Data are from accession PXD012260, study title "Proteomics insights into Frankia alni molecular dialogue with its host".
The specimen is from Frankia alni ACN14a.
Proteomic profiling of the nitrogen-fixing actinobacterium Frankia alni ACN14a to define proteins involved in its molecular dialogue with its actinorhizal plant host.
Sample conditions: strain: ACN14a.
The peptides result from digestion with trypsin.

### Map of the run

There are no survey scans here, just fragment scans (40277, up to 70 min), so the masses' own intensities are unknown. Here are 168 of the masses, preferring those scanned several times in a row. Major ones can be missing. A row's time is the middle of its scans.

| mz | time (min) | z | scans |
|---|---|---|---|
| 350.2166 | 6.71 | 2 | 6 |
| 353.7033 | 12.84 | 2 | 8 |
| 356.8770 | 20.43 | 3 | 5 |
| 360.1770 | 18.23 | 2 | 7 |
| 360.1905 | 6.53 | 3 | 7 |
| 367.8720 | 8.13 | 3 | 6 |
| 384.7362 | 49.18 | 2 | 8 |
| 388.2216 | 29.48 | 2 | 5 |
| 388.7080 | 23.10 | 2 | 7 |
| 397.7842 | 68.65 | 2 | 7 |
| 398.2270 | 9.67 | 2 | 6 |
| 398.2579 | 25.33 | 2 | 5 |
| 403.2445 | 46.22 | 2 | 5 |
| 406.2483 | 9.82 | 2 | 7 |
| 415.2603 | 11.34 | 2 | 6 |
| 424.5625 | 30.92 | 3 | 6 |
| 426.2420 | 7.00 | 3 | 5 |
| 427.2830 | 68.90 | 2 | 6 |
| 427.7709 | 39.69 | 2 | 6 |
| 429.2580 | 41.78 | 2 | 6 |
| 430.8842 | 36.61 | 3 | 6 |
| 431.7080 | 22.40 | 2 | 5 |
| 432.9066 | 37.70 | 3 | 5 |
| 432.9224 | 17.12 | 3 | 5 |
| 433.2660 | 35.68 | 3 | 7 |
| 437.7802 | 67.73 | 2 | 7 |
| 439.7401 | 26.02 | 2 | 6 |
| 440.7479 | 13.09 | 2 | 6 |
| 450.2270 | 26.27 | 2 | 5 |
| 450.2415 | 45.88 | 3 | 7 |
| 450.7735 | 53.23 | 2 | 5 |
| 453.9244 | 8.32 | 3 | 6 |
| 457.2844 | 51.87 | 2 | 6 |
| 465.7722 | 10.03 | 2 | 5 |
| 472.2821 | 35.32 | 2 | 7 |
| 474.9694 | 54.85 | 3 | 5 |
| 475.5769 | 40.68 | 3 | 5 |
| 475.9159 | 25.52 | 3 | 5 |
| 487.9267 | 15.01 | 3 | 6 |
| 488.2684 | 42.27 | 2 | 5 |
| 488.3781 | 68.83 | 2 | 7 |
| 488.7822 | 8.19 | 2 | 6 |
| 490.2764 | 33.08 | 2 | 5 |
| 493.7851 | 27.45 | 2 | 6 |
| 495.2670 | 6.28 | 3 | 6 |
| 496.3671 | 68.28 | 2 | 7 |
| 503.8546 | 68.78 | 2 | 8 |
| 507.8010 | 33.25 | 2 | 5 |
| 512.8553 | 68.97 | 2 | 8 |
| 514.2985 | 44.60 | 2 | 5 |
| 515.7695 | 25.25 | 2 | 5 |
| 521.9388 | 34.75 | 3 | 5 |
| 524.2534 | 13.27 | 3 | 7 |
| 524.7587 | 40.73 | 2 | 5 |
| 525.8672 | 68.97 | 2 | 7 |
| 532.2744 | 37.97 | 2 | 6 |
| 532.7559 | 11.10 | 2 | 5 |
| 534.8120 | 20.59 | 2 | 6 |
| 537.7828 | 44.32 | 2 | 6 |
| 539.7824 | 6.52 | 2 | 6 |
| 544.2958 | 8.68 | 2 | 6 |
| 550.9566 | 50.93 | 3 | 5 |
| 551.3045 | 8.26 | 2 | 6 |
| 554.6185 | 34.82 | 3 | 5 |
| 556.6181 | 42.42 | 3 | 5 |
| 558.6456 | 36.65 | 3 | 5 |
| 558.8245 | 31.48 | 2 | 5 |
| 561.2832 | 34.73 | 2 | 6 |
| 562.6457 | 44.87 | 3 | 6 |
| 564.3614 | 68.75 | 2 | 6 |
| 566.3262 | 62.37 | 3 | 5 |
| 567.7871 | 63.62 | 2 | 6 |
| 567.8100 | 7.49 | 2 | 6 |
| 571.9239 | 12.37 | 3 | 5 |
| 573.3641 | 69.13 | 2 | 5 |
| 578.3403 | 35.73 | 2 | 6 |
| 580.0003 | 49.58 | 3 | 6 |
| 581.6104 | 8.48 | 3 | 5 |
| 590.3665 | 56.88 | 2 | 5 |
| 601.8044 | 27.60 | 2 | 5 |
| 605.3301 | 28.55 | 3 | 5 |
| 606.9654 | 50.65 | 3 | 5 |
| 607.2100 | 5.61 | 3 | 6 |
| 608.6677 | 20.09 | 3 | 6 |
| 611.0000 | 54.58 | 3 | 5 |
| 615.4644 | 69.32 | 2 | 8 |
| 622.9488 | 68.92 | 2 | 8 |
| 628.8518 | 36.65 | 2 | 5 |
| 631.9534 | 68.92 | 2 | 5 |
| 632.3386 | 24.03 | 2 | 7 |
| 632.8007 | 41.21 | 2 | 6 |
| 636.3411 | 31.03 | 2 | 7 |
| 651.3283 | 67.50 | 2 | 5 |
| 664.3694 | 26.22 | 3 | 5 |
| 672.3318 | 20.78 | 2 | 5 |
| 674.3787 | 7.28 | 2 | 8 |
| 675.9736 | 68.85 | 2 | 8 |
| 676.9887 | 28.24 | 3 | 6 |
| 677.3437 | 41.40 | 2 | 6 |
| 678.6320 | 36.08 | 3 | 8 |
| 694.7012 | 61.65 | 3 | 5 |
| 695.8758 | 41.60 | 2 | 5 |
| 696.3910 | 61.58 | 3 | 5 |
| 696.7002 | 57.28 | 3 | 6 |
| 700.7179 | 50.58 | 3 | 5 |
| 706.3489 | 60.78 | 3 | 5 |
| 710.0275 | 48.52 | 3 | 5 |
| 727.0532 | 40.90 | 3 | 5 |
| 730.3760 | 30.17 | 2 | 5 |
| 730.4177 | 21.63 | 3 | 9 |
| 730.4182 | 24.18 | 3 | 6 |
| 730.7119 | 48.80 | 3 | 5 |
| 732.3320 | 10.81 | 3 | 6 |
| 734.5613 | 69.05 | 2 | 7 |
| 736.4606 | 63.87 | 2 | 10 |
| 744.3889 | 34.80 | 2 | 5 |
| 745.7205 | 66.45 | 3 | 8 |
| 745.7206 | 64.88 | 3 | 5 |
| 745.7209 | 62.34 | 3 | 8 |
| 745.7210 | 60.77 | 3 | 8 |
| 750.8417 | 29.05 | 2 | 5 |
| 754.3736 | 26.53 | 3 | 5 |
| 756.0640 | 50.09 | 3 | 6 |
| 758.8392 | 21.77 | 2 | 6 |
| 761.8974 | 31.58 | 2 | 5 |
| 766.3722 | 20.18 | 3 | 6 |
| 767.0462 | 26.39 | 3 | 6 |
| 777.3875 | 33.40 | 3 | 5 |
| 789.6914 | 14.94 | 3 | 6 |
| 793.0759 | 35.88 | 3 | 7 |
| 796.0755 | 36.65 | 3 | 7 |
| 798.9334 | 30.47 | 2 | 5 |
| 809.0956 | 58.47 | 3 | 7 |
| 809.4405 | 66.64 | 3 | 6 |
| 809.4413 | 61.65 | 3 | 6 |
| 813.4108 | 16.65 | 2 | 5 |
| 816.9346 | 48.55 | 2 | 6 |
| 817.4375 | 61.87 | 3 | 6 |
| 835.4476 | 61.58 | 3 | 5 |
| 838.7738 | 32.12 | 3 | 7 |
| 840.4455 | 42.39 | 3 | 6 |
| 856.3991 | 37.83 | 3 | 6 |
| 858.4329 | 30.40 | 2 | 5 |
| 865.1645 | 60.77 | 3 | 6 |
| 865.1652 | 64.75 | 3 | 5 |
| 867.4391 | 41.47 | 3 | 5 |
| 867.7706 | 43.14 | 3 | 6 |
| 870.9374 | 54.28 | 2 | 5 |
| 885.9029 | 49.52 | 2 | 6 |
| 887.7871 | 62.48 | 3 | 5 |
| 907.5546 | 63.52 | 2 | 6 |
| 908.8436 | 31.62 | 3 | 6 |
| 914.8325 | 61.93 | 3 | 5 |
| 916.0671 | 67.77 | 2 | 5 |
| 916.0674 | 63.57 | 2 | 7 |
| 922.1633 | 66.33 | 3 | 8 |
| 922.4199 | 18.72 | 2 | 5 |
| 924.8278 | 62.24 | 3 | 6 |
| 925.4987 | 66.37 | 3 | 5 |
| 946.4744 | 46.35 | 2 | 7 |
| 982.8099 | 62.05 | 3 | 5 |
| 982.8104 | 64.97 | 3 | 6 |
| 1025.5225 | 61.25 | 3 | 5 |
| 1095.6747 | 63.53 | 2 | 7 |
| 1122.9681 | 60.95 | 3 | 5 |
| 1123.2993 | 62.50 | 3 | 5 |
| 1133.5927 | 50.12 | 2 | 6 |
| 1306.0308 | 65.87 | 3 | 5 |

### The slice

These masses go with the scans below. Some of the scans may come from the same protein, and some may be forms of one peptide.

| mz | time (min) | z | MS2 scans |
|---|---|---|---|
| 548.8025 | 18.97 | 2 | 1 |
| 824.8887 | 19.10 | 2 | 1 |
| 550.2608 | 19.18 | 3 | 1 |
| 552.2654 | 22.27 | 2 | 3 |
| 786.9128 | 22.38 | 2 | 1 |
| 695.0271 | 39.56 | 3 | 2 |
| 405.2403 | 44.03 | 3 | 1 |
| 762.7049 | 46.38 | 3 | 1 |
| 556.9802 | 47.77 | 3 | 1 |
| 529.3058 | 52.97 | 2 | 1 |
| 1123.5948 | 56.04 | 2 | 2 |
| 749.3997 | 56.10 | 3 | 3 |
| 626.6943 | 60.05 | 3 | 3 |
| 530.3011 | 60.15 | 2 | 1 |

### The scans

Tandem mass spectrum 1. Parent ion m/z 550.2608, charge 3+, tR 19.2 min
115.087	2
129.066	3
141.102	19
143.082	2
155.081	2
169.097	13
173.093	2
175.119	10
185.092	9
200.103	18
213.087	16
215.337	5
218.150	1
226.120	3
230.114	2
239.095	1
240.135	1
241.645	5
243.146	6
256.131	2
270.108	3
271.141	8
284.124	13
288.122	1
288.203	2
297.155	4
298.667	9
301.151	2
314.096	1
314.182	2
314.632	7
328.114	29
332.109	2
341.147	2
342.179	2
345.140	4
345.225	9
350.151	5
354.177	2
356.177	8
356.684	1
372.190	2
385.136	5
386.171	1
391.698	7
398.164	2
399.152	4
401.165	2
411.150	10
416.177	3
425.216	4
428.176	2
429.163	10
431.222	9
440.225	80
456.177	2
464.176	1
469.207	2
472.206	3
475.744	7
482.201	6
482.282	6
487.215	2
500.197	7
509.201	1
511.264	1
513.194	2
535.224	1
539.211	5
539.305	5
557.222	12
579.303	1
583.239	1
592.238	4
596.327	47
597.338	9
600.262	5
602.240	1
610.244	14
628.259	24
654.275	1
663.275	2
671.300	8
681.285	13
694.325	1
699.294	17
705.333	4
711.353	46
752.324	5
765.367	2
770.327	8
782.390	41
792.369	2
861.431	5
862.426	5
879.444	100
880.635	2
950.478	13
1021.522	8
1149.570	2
Ion assignments: 175.12 is y1 | 288.20 is y2 | 345.23 is y3 | 482.28 is y4 | 241.65 is y4++ | 539.31 is y5 | 596.33 is y6 | 298.67 is y6++ | 711.35 is y7 | 356.18 is y7++ | 782.39 is y8 | 391.70 is y8++ | 879.44 is y9 | 440.23 is y9++ | 950.48 is y10 | 475.74 is y10++ | 1021.52 is y11 | 511.26 is y11++ | 1149.57 is y13 | 213.09 is b2 | 328.11 is b3 | 429.16 is b4 | 500.20 is b5 | 557.22 is b6 | 628.26 is b7 | 699.29 is b8 | 770.33 is b9 | 681.29 is b16++ | 579.30 is y6-NH3 | 694.33 is y7-NH3 | 765.37 is y8-NH3 | 861.43 is y9-H2O | 431.22 is y9-H2O++ | 411.15 is b4-H2O | 539.21 is b6-H2O | 610.24 is b7-H2O | 752.32 is b9-H2O | 185.09 is a2 | 401.17 is a4 | 472.21 is a5 | 600.26 is a7 | 671.30 is a8 | 115.09 is internal AA-CO | 129.07 is internal AG | 141.10 is internal AP-CO | 143.08 is internal AA | 155.08 is internal TA-H2O | 169.10 is internal AP | 173.09 is internal TA | 200.10 is internal AGA | 230.11 is internal TAG | 240.14 is internal AAP | 271.14 is internal AGAA | 284.12 is internal PAD | 301.15 is internal TAGA | 314.10 is internal DDT-H2O | 332.11 is internal DDT | 341.15 is internal PADG | 345.14 is internal DTAG | 398.16 is internal PADGG | 535.22 is internal PADGGH | 862.43 is y9-H2O M+1
Top candidate: PDDTAGAAAPADGGHGLR, probability 0.99
From: Camphor 5-monooxygenase (P450cam) (FRAAL3826, Q0RJ44)

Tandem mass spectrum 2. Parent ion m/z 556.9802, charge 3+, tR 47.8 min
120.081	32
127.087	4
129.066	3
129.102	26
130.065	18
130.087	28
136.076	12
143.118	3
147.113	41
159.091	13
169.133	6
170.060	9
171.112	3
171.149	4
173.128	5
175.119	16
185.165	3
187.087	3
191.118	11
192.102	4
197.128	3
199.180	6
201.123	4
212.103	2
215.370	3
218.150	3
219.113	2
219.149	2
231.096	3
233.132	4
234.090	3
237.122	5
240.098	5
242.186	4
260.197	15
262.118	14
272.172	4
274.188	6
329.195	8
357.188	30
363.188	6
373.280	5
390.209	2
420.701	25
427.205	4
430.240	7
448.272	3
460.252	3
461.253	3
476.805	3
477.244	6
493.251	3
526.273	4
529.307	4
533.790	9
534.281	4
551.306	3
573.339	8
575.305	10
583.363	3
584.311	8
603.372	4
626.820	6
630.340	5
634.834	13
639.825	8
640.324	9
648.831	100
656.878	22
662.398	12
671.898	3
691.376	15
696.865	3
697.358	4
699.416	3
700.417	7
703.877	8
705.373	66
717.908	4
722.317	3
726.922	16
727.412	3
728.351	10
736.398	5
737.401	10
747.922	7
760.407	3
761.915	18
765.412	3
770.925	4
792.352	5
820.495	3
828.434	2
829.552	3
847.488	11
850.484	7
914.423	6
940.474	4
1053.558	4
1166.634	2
Ion assignments: 147.11 is y1 | 260.20 is y2 | 373.28 is y3 | 603.37 is y5 | 656.88 is y11++ | 357.19 is b3 | 363.19 is b6++ | 420.70 is b7++ | 477.24 is b8++ | 533.79 is b9++ | 584.31 is b10++ | 648.83 is b11++ | 705.37 is b12++ | 761.92 is b13++ | 129.10 is y1-H2O | 130.09 is y1-NH3 | 242.19 is y2-H2O | 219.11 is b4-NH3++ | 575.31 is b10-H2O++ | 639.83 is b11-H2O++ | 640.32 is b11-NH3++ | 696.87 is b12-NH3++ | 329.20 is a3 | 551.31 is precursor-NH3+++ | 231.10 is internal TE
Top candidate: RAEPRDDLITELLK, probability 0.99
From: Camphor 5-monooxygenase (P450cam) (FRAAL3826, Q0RJ44)

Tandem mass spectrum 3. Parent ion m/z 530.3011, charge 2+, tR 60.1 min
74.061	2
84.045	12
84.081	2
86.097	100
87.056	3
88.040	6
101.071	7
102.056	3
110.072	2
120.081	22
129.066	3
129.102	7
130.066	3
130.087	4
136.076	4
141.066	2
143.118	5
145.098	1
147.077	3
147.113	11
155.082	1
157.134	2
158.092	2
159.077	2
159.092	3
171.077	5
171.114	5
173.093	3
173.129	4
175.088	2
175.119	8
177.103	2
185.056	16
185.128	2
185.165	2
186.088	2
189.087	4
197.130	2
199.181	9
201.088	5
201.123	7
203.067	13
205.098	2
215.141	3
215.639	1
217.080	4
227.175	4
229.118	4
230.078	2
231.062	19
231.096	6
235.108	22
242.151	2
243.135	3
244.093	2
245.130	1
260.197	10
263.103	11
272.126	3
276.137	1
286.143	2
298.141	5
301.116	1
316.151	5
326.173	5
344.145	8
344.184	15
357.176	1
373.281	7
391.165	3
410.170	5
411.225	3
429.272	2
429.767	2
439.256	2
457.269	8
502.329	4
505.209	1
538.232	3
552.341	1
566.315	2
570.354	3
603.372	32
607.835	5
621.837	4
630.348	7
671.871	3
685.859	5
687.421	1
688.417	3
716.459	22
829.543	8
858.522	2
Against scan 2, this peptide measures about 609.33 Da lighter. The peaks in common include that scan's y1, y2, y3 and y5.
Ion assignments: 147.11 is y1 | 260.20 is y2 | 373.28 is y3 | 502.33 is y4 | 603.37 is y5 | 716.46 is y6 | 829.54 is y7 | 231.06 is b2 | 344.15 is b3 | 129.10 is y1-H2O | 130.09 is y1-NH3 | 88.04 is a1 | 203.07 is a2 | 316.15 is a3 | 197.13 is internal IT-H2O | 199.18 is internal LI-CO | 201.12 is internal DL-CO | 215.14 is internal IT | 227.18 is internal LI | 229.12 is internal DL | 231.10 is internal TE | 243.14 is internal EL | 326.17 is internal ITE-H2O | 344.18 is internal ITE | 457.27 is internal LITE | 74.06 is immonium T | 84.05 is immonium E-H2O | 84.08 is immonium K-NH3 | 86.10 is immonium L/I | 102.06 is immonium E
Top candidate: DDLITELLK, probability 0.99
From: Camphor 5-monooxygenase (P450cam) (FRAAL3826, Q0RJ44)

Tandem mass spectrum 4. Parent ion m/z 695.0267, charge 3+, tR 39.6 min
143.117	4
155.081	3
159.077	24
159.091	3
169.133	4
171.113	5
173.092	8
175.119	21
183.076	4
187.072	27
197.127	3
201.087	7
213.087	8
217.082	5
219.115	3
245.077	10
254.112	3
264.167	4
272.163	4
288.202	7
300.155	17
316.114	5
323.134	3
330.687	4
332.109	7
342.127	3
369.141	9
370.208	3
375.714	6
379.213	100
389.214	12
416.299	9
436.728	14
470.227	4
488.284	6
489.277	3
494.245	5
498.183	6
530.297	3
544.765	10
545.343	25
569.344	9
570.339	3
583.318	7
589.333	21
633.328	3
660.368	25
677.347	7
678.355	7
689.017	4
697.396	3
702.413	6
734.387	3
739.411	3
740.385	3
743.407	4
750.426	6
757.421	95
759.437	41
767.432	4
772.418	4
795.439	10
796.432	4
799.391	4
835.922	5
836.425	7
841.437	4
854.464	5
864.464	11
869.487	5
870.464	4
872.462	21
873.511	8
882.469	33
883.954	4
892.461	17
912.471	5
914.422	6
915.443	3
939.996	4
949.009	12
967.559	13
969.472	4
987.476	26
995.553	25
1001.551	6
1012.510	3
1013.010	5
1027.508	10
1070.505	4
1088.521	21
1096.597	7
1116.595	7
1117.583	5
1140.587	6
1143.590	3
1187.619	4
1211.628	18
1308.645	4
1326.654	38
Ion assignments: 175.12 is y1 | 288.20 is y2 | 416.30 is y3 | 545.34 is y4 | 660.37 is y5 | 330.69 is y5++ | 757.42 is y6 | 379.21 is y6++ | 436.73 is y7++ | 987.48 is y8 | 494.25 is y8++ | 1088.52 is y9 | 544.77 is y9++ | 835.92 is y14++ | 892.46 is y15++ | 949.01 is y16++ | 187.07 is b2 | 300.16 is b3 | 569.34 is b5 | 795.44 is b7 | 882.47 is b8 | 995.55 is b9 | 1096.60 is b10 | 1211.63 is b11 | 1326.65 is b12 | 264.17 is y4-H2O++ | 739.41 is y6-H2O | 370.21 is y6-H2O++ | 969.47 is y8-H2O | 1070.51 is y9-H2O | 883.95 is y15-NH3++ | 940.00 is y16-H2O++ | 389.21 is b7-H2O++ | 864.46 is b8-H2O | 489.28 is b9-H2O++ | 1308.65 is b12-H2O | 159.08 is a2 | 272.16 is a3 | 967.56 is a9 | 689.02 is precursor-H2O+++ | 213.09 is internal DP | 217.08 is internal ES | 245.08 is internal DE | 332.11 is internal TDD | 342.13 is internal PDE | 470.23 is internal PDEK | 836.43 is y14++ M+1
Top candidate: DALIRPESLTDDPDEKLR, probability 0.99
From: Camphor 5-monooxygenase (P450cam) (FRAAL3826, Q0RJ44)

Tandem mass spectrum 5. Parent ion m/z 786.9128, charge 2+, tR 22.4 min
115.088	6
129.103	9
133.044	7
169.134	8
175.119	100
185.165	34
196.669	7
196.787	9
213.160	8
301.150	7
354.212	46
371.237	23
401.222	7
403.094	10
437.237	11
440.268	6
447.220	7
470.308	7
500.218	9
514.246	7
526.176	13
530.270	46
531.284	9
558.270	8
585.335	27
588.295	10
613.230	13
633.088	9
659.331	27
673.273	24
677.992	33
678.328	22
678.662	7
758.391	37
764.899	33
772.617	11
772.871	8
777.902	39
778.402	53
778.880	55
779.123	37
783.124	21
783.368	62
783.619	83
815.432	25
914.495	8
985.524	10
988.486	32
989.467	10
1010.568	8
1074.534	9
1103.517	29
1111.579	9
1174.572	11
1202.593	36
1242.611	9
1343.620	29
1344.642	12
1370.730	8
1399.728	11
Ion assignments: 175.12 is y1 | 371.24 is y3 | 588.30 is y5 | 659.33 is y6 | 758.39 is y7 | 988.49 is y9 | 1103.52 is y10 | 213.16 is b2 | 470.31 is b4 | 585.34 is b5 | 815.43 is b7 | 914.50 is b8 | 985.52 is b9 | 1202.59 is b11 | 354.21 is y3-NH3 | 514.25 is y4-NH3 | 1242.61 is y11-NH3 | 1343.62 is y12-NH3 | 185.17 is a2 | 777.90 is precursor-H2O++ | 778.40 is precursor-NH3++ | 133.04 is immonium C(cam)
Top candidate: IVTRDTEVAGC(+57.02)PVR, probability 0.99
From: Camphor 5-monooxygenase (P450cam) (FRAAL3826, Q0RJ44)

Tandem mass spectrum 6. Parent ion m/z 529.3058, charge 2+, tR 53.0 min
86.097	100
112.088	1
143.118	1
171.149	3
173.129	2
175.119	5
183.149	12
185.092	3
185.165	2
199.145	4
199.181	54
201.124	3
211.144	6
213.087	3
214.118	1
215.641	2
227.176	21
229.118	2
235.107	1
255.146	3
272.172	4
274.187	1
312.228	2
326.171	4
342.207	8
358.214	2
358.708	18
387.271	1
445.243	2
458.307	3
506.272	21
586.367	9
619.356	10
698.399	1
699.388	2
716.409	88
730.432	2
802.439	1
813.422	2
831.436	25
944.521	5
Ion assignments: 175.12 is y1 | 272.17 is y2 | 506.27 is y4 | 619.36 is y5 | 716.41 is y6 | 358.71 is y6++ | 831.44 is y7 | 944.52 is y8 | 227.18 is b2 | 255.15 is y2-NH3 | 698.40 is y6-H2O | 699.39 is y6-NH3 | 813.42 is y7-H2O | 199.18 is a2 | 183.15 is internal PL-CO | 185.09 is internal SP | 201.12 is internal LD-CO | 211.14 is internal PL | 213.09 is internal DP | 229.12 is internal LD | 235.11 is internal FS | 326.17 is internal LDP | 358.21 is internal PLF | 445.24 is internal PLFS | 86.10 is immonium L/I | 112.09 is immonium R-NH3
Top candidate: ILDPLFSPR, probability 0.99
From: Camphor 5-monooxygenase (P450cam) (FRAAL3826, Q0RJ44)

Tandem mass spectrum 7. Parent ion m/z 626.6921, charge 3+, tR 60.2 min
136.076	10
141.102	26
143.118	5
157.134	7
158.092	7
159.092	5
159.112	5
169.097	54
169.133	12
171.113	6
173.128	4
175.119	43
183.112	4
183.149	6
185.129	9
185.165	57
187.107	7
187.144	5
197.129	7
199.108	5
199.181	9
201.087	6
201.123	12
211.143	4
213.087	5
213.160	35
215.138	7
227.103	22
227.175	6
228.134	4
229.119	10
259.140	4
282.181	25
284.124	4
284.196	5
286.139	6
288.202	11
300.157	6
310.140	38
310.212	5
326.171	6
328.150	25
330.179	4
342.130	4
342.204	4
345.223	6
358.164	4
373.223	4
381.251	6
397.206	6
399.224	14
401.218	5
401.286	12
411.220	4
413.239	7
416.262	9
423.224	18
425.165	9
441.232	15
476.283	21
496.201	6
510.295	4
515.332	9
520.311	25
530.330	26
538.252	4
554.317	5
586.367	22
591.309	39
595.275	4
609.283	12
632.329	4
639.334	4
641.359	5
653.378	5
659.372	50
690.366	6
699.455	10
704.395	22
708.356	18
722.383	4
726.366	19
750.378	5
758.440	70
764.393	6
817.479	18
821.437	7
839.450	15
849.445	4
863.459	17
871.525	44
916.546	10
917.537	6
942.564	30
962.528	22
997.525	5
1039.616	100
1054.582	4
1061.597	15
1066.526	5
Ion assignments: 175.12 is y1 | 288.20 is y2 | 401.29 is y3 | 530.33 is y4 | 659.37 is y5 | 758.44 is y6 | 871.53 is y7 | 942.56 is y8 | 1039.62 is y9 | 520.31 is y9++ | 213.16 is b2 | 284.20 is b3 | 399.22 is b4 | 726.37 is b7 | 839.45 is b8 | 158.09 is y1-NH3 | 641.36 is y5-H2O | 708.36 is b7-H2O | 821.44 is b8-H2O | 185.17 is a2 | 141.10 is internal PA-CO | 143.12 is internal VA-CO | 157.13 is internal AI-CO | 169.10 is internal PA | 171.11 is internal VA | 183.15 is internal IP-CO | 185.13 is internal AI | 187.14 is internal TI-CO | 197.13 is internal TI-H2O | 199.11 is internal PE-CO | 199.18 is internal LL-CO | 201.12 is internal VE-CO | 211.14 is internal IP | 213.09 is internal DP | 215.14 is internal TI | 227.10 is internal PE | 227.18 is internal LL | 229.12 is internal VE | 282.18 is internal IPA | 284.12 is internal ADP | 286.14 is internal VAD | 310.14 is internal PET-H2O | 328.15 is internal PET | 342.13 is internal DPE | 381.25 is internal PAIV | 413.24 is internal AIVE | 441.23 is internal PETI | 510.30 is internal PAIVE | 639.33 is internal PAIVEE
Top candidate: IVADPETIPAIVEELLR, probability 0.99
From: Camphor 5-monooxygenase (P450cam) (FRAAL3826, Q0RJ44)
Probable co-eluting peptide: LVELGHDVVVLLDSITR, charge 3, m/z 626.70; its peaks: 342.20 is b3 | 476.28 is y4 | 591.31 is y5 | 704.40 is y6 | 764.39 is b7 | 817.48 is y7 | 863.46 is b8 | 916.55 is y8 | 962.53 is b9 | 1061.60 is b10

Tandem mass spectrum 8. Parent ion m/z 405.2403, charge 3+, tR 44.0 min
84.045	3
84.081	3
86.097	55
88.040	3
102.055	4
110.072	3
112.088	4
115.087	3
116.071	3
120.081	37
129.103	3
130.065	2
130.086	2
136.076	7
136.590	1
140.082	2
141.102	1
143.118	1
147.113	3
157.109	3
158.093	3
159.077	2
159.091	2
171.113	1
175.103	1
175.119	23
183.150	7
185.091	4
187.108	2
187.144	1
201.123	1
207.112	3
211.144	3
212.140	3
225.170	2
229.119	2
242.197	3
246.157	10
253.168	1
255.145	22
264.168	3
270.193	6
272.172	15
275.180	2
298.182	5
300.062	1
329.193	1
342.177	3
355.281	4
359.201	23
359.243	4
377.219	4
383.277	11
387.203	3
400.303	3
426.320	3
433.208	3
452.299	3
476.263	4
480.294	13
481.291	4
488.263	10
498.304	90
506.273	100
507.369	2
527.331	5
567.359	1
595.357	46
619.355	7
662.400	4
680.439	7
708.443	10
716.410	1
Relative to scan 6, this peptide measures about 156.10 Da heavier. The peaks in common include that scan's y1, y2, y4, y5 and y6. Moved by the same mass: that scan's b2 to 383.28 (b3 here).
Ion assignments: 175.12 is y1 | 272.17 is y2 | 136.59 is y2++ | 359.20 is y3 | 506.27 is y4 | 619.36 is y5 | 716.41 is y6 | 270.19 is b2 | 383.28 is b3 | 498.30 is b4 | 595.36 is b5 | 298.18 is b5++ | 708.44 is b6 | 157.11 is y1-H2O | 158.09 is y1-NH3 | 255.15 is y2-NH3 | 342.18 is y3-NH3 | 488.26 is y4-H2O | 253.17 is b2-NH3 | 480.29 is b4-H2O | 242.20 is a2 | 355.28 is a3 | 567.36 is a5 | 183.15 is internal PL-CO | 185.09 is internal SP | 201.12 is internal LD-CO | 211.14 is internal PL | 229.12 is internal LD | 86.10 is immonium L/I | 88.04 is immonium D | 112.09 is immonium R-NH3 | 120.08 is immonium F
Top candidate: RILDPLFSPR, probability 0.99
From: Camphor 5-monooxygenase (P450cam) (FRAAL3826, Q0RJ44)

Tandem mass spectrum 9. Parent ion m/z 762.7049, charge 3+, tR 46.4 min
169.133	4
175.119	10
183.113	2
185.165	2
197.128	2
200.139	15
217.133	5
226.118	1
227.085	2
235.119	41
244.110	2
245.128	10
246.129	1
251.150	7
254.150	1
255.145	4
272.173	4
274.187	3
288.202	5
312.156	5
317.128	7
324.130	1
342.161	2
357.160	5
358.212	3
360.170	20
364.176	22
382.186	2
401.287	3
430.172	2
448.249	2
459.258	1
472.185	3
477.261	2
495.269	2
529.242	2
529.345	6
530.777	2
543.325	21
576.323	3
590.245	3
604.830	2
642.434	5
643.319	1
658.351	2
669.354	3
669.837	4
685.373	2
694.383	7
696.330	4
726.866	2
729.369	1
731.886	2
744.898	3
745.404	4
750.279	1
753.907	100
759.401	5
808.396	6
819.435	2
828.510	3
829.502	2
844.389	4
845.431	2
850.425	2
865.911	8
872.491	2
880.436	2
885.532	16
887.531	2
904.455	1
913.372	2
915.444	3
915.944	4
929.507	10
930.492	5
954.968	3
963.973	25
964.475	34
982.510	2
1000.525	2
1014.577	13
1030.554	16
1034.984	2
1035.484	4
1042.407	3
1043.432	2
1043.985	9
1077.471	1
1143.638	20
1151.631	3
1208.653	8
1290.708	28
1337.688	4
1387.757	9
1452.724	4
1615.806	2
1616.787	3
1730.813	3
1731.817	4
Ion assignments: 175.12 is y1 | 288.20 is y2 | 401.29 is y3 | 529.35 is y4 | 642.43 is y5 | 828.51 is y6 | 885.53 is y7 | 1014.58 is y8 | 1151.63 is y9 | 576.32 is y9++ | 1208.65 is y10 | 604.83 is y10++ | 1337.69 is y11 | 669.35 is y11++ | 1452.72 is y12 | 726.87 is y12++ | 808.40 is y13++ | 1730.81 is y14 | 865.91 is y14++ | 915.44 is y15++ | 963.97 is y16++ | 1043.99 is y17++ | 696.33 is y17+++ | 200.14 is b2 | 360.17 is b3 | 954.97 is y16-H2O++ | 1034.98 is y17-H2O++ | 183.11 is b2-NH3 | 342.16 is b3-H2O | 312.16 is internal PVD | 324.13 is internal EGH | 357.16 is internal C(+57.02)PV | 472.19 is internal C(+57.02)PVD | 590.25 is internal PVDYD | 915.94 is y15++ M+1 | 964.48 is y16++ M+1 | 1035.48 is y17-H2O++ M+1 | 1731.82 is y14 M+1
Top candidate: AKC(+57.02)PVDYDEGHEGWIQILR, probability 0.99
From: Camphor 5-monooxygenase (P450cam) (FRAAL3826, Q0RJ44)

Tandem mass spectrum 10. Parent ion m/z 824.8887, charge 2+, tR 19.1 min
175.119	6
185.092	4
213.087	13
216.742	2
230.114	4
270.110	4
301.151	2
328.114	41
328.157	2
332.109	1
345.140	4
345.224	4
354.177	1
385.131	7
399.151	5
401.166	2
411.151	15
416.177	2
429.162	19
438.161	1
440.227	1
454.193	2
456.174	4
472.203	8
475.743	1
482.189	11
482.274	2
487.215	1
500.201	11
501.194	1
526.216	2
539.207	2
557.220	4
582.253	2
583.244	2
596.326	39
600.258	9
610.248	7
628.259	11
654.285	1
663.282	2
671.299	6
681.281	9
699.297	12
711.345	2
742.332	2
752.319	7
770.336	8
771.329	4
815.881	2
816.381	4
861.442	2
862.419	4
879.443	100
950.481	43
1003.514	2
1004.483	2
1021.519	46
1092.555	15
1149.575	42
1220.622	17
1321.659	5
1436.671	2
Same neutral mass as scan 1, in a different charge state and at about the same time. Recurring here: that scan's y6, y7, y9, y9++, y10, y10++, y11 and y13.
Ion assignments: 175.12 is y1 | 345.22 is y3 | 596.33 is y6 | 711.35 is y7 | 879.44 is y9 | 440.23 is y9++ | 950.48 is y10 | 475.74 is y10++ | 1021.52 is y11 | 1092.56 is y12 | 1149.58 is y13 | 1220.62 is y14 | 1321.66 is y15 | 213.09 is b2 | 328.11 is b3 | 429.16 is b4 | 500.20 is b5 | 557.22 is b6 | 628.26 is b7 | 699.30 is b8 | 770.34 is b9 | 681.28 is b16++ | 861.44 is y9-H2O | 862.42 is y9-NH3 | 1003.51 is y11-H2O | 1004.48 is y11-NH3 | 411.15 is b4-H2O | 482.19 is b5-H2O | 539.21 is b6-H2O | 610.25 is b7-H2O | 752.32 is b9-H2O | 185.09 is a2 | 401.17 is a4 | 472.20 is a5 | 600.26 is a7 | 671.30 is a8 | 742.33 is a9 | 815.88 is precursor-H2O++ | 816.38 is precursor-NH3++ | 230.11 is internal TAG | 301.15 is internal TAGA | 332.11 is internal DDT | 345.14 is internal DTAG
Top candidate: PDDTAGAAAPADGGHGLR, probability 0.99
From: Camphor 5-monooxygenase (P450cam) (FRAAL3826, Q0RJ44)

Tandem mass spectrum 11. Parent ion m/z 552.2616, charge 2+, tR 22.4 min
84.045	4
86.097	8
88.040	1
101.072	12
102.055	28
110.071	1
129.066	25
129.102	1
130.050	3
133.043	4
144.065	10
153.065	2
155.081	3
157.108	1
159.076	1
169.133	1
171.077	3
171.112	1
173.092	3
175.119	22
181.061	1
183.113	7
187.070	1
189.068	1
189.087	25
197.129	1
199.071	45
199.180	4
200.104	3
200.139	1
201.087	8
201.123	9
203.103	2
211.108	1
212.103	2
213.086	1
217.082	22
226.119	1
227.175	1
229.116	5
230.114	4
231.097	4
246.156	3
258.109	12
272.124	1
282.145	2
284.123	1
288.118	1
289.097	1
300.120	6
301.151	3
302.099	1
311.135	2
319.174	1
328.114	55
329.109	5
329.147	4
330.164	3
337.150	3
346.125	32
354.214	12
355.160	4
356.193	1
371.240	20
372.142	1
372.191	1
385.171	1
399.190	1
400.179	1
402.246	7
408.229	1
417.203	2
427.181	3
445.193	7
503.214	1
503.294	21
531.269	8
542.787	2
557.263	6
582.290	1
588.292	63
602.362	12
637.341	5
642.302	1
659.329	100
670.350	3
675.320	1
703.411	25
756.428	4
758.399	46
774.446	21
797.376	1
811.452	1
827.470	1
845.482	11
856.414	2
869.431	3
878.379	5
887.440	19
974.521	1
Compared with scan 5, this peptide measures about 469.30 Da lighter. Recurring here: scan 5's y1, y3, y5, y6 and y7. Shifted by that mass: that scan's b7 to 346.13 (b3 here), b8 to 445.19 (b4 here).
Ion assignments: 175.12 is y1 | 371.24 is y3 | 531.27 is y4 | 588.29 is y5 | 659.33 is y6 | 758.40 is y7 | 887.44 is y8 | 217.08 is b2 | 346.13 is b3 | 445.19 is b4 | 157.11 is y1-H2O | 354.21 is y3-NH3 | 642.30 is y6-NH3 | 869.43 is y8-H2O | 199.07 is b2-H2O | 328.11 is b3-H2O | 427.18 is b4-H2O | 88.04 is a1 | 189.09 is a2 | 101.07 is internal AG-CO | 129.07 is internal AG | 169.13 is internal PV-CO | 171.11 is internal VA | 197.13 is internal PV | 203.10 is internal TE-CO | 213.09 is internal TE-H2O | 231.10 is internal TE | 289.10 is internal AGC(+57.02) | 330.16 is internal TEV | 84.05 is immonium E-H2O | 102.06 is immonium E | 133.04 is immonium C(cam)
Top candidate: DTEVAGC(+57.02)PVR, probability 0.99
From: Camphor 5-monooxygenase (P450cam) (FRAAL3826, Q0RJ44)

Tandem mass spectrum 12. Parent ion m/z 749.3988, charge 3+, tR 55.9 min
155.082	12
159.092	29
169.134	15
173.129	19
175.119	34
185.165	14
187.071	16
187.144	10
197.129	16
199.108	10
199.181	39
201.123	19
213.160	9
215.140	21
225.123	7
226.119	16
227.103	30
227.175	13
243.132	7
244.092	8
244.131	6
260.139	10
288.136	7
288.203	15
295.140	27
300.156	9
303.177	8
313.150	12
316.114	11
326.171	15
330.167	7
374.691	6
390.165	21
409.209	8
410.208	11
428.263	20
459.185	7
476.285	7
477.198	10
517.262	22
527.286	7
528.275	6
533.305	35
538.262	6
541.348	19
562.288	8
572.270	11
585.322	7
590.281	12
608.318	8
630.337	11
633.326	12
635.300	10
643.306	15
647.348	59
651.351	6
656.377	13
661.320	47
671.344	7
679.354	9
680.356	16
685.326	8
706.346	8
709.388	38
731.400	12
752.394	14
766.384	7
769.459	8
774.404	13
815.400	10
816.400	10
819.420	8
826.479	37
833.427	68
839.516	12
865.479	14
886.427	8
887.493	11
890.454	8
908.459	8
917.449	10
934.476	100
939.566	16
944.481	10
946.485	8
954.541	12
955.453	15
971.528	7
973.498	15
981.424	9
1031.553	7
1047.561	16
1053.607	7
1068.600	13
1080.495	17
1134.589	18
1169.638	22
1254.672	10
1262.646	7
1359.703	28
Ion assignments: 175.12 is y1 | 288.20 is y2 | 476.29 is y4 | 533.31 is y5 | 647.35 is y6 | 833.43 is y7 | 934.48 is y8 | 1047.56 is y9 | 1134.59 is y10 | 1262.65 is y12 | 1359.70 is y13 | 680.36 is y13++ | 227.18 is b2 | 887.49 is b8 | 816.40 is y7-NH3 | 917.45 is y8-NH3 | 671.34 is y13-H2O++ | 199.18 is a2 | 226.12 is internal APG | 313.15 is internal PGAS | 390.17 is internal PEY | 477.20 is internal PEYS | 527.29 is internal PGASIT | 590.28 is internal PEYSL | 661.32 is internal PEYSLA | 159.09 is immonium W
Top candidate: LIPEYSLAPGASITWNGSTLR, probability 0.98
From: Camphor 5-monooxygenase (P450cam) (FRAAL3826, Q0RJ44)

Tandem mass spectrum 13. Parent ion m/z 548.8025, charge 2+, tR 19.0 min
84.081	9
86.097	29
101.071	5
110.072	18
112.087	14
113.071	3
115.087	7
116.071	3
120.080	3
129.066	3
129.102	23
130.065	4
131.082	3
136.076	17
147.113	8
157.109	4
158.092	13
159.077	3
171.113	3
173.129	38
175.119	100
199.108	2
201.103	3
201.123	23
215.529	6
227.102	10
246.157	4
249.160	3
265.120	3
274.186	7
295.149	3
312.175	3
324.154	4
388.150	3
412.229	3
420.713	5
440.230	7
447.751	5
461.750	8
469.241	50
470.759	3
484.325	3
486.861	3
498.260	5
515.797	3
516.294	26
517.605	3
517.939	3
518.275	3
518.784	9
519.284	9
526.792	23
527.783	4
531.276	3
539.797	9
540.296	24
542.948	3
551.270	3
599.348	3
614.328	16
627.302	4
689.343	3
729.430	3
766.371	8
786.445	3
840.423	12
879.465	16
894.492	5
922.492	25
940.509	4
Ion assignments: 175.12 is y1 | 312.18 is y2 | 498.26 is y3 | 627.30 is y4 | 201.12 is b2 | 599.35 is b5 | 922.49 is b7 | 461.75 is b7++ | 157.11 is y1-H2O | 158.09 is y1-NH3 | 295.15 is y2-NH3 | 766.37 is y5-NH3 | 879.47 is y6-NH3 | 440.23 is y6-NH3++ | 173.13 is a2 | 894.49 is a7 | 539.80 is precursor-H2O++ | 540.30 is precursor-NH3++ | 86.10 is immonium L/I | 110.07 is immonium H | 112.09 is immonium R-NH3
Top candidate: TVLREWHR, probability 0.95
From: Camphor 5-monooxygenase (P450cam) (FRAAL3826, Q0RJ44)

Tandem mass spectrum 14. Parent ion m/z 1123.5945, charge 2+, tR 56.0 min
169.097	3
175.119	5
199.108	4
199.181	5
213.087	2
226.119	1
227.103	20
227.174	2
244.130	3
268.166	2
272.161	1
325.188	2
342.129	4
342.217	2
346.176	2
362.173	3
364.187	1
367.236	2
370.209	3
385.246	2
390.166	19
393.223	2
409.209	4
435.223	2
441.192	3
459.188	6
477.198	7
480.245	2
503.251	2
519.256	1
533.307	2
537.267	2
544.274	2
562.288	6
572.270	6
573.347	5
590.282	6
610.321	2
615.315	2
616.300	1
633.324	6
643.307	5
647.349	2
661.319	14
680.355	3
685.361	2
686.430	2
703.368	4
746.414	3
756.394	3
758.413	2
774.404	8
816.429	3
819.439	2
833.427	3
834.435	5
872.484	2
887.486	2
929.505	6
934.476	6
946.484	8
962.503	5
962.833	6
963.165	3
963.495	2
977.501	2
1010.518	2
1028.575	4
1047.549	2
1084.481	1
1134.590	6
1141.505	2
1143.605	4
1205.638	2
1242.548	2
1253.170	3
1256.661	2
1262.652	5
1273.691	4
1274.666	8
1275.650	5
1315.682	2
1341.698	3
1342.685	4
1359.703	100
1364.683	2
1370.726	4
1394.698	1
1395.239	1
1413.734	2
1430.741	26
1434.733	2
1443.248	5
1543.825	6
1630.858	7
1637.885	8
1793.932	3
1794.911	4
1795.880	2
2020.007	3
The same neutral mass as scan 12, at another charge and at about the same time. The peaks in common include that scan's y5, y6, y7, y8, y10, y12, y13 and y13++.
Ion assignments: 175.12 is y1 | 533.31 is y5 | 647.35 is y6 | 833.43 is y7 | 934.48 is y8 | 1134.59 is y10 | 1205.64 is y11 | 1262.65 is y12 | 1359.70 is y13 | 680.36 is y13++ | 1430.74 is y14 | 1543.83 is y15 | 1630.86 is y16 | 1793.93 is y17 | 2020.01 is y19 | 1010.52 is y19++ | 227.17 is b2 | 703.37 is b6 | 887.49 is b8 | 1341.70 is y13-H2O | 1342.69 is y13-NH3 | 685.36 is b6-H2O | 199.18 is a2 | 169.10 is internal AP | 199.11 is internal PE-CO | 226.12 is internal APG | 227.10 is internal PE | 272.16 is internal SLA | 346.18 is internal YSL-H2O | 364.19 is internal YSL | 390.17 is internal PEY | 435.22 is internal YSLA | 477.20 is internal PEYS | 503.25 is internal IPEY | 590.28 is internal PEYSL | 661.32 is internal PEYSLA
Top candidate: LIPEYSLAPGASITWNGSTLR, probability 0.99
From: Camphor 5-monooxygenase (P450cam) (FRAAL3826, Q0RJ44)

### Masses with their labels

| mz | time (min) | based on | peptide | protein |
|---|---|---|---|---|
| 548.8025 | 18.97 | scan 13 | TVLREWHR | Camphor 5-monooxygenase (P450cam) (Q0RJ44) |
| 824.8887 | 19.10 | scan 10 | PDDTAGAAAPADGGHGLR | Camphor 5-monooxygenase (P450cam) (Q0RJ44) |
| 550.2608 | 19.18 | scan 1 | PDDTAGAAAPADGGHGLR | Camphor 5-monooxygenase (P450cam) (Q0RJ44) |
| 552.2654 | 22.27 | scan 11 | DTEVAGC(+57.02)PVR | Camphor 5-monooxygenase (P450cam) (Q0RJ44) |
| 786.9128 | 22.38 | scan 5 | IVTRDTEVAGC(+57.02)PVR | Camphor 5-monooxygenase (P450cam) (Q0RJ44) |
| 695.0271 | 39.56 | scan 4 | DALIRPESLTDDPDEKLR | Camphor 5-monooxygenase (P450cam) (Q0RJ44) |
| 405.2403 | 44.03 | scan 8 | RILDPLFSPR | Camphor 5-monooxygenase (P450cam) (Q0RJ44) |
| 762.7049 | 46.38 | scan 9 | AKC(+57.02)PVDYDEGHEGWIQILR | Camphor 5-monooxygenase (P450cam) (Q0RJ44) |
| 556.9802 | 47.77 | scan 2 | RAEPRDDLITELLK | Camphor 5-monooxygenase (P450cam) (Q0RJ44) |
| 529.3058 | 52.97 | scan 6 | ILDPLFSPR | Camphor 5-monooxygenase (P450cam) (Q0RJ44) |
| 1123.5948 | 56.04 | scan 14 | LIPEYSLAPGASITWNGSTLR | Camphor 5-monooxygenase (P450cam) (Q0RJ44) |
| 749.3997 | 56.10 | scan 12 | LIPEYSLAPGASITWNGSTLR | Camphor 5-monooxygenase (P450cam) (Q0RJ44) |
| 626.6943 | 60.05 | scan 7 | IVADPETIPAIVEELLR | Camphor 5-monooxygenase (P450cam) (Q0RJ44) |
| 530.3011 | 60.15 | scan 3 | DDLITELLK | Camphor 5-monooxygenase (P450cam) (Q0RJ44) |

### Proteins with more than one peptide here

- Scans 1, 2, 3, 4, 5, 6, 7, 8, 9, 10, 11, 12, 13 and 14: 12 peptides of Camphor 5-monooxygenase (P450cam) (FRAAL3826, Q0RJ44). These scans cover residues 2-19, 45-63, 106-115, 175-192, 213-226, 275-291, 302-315 and 371-399 of its 415 residues.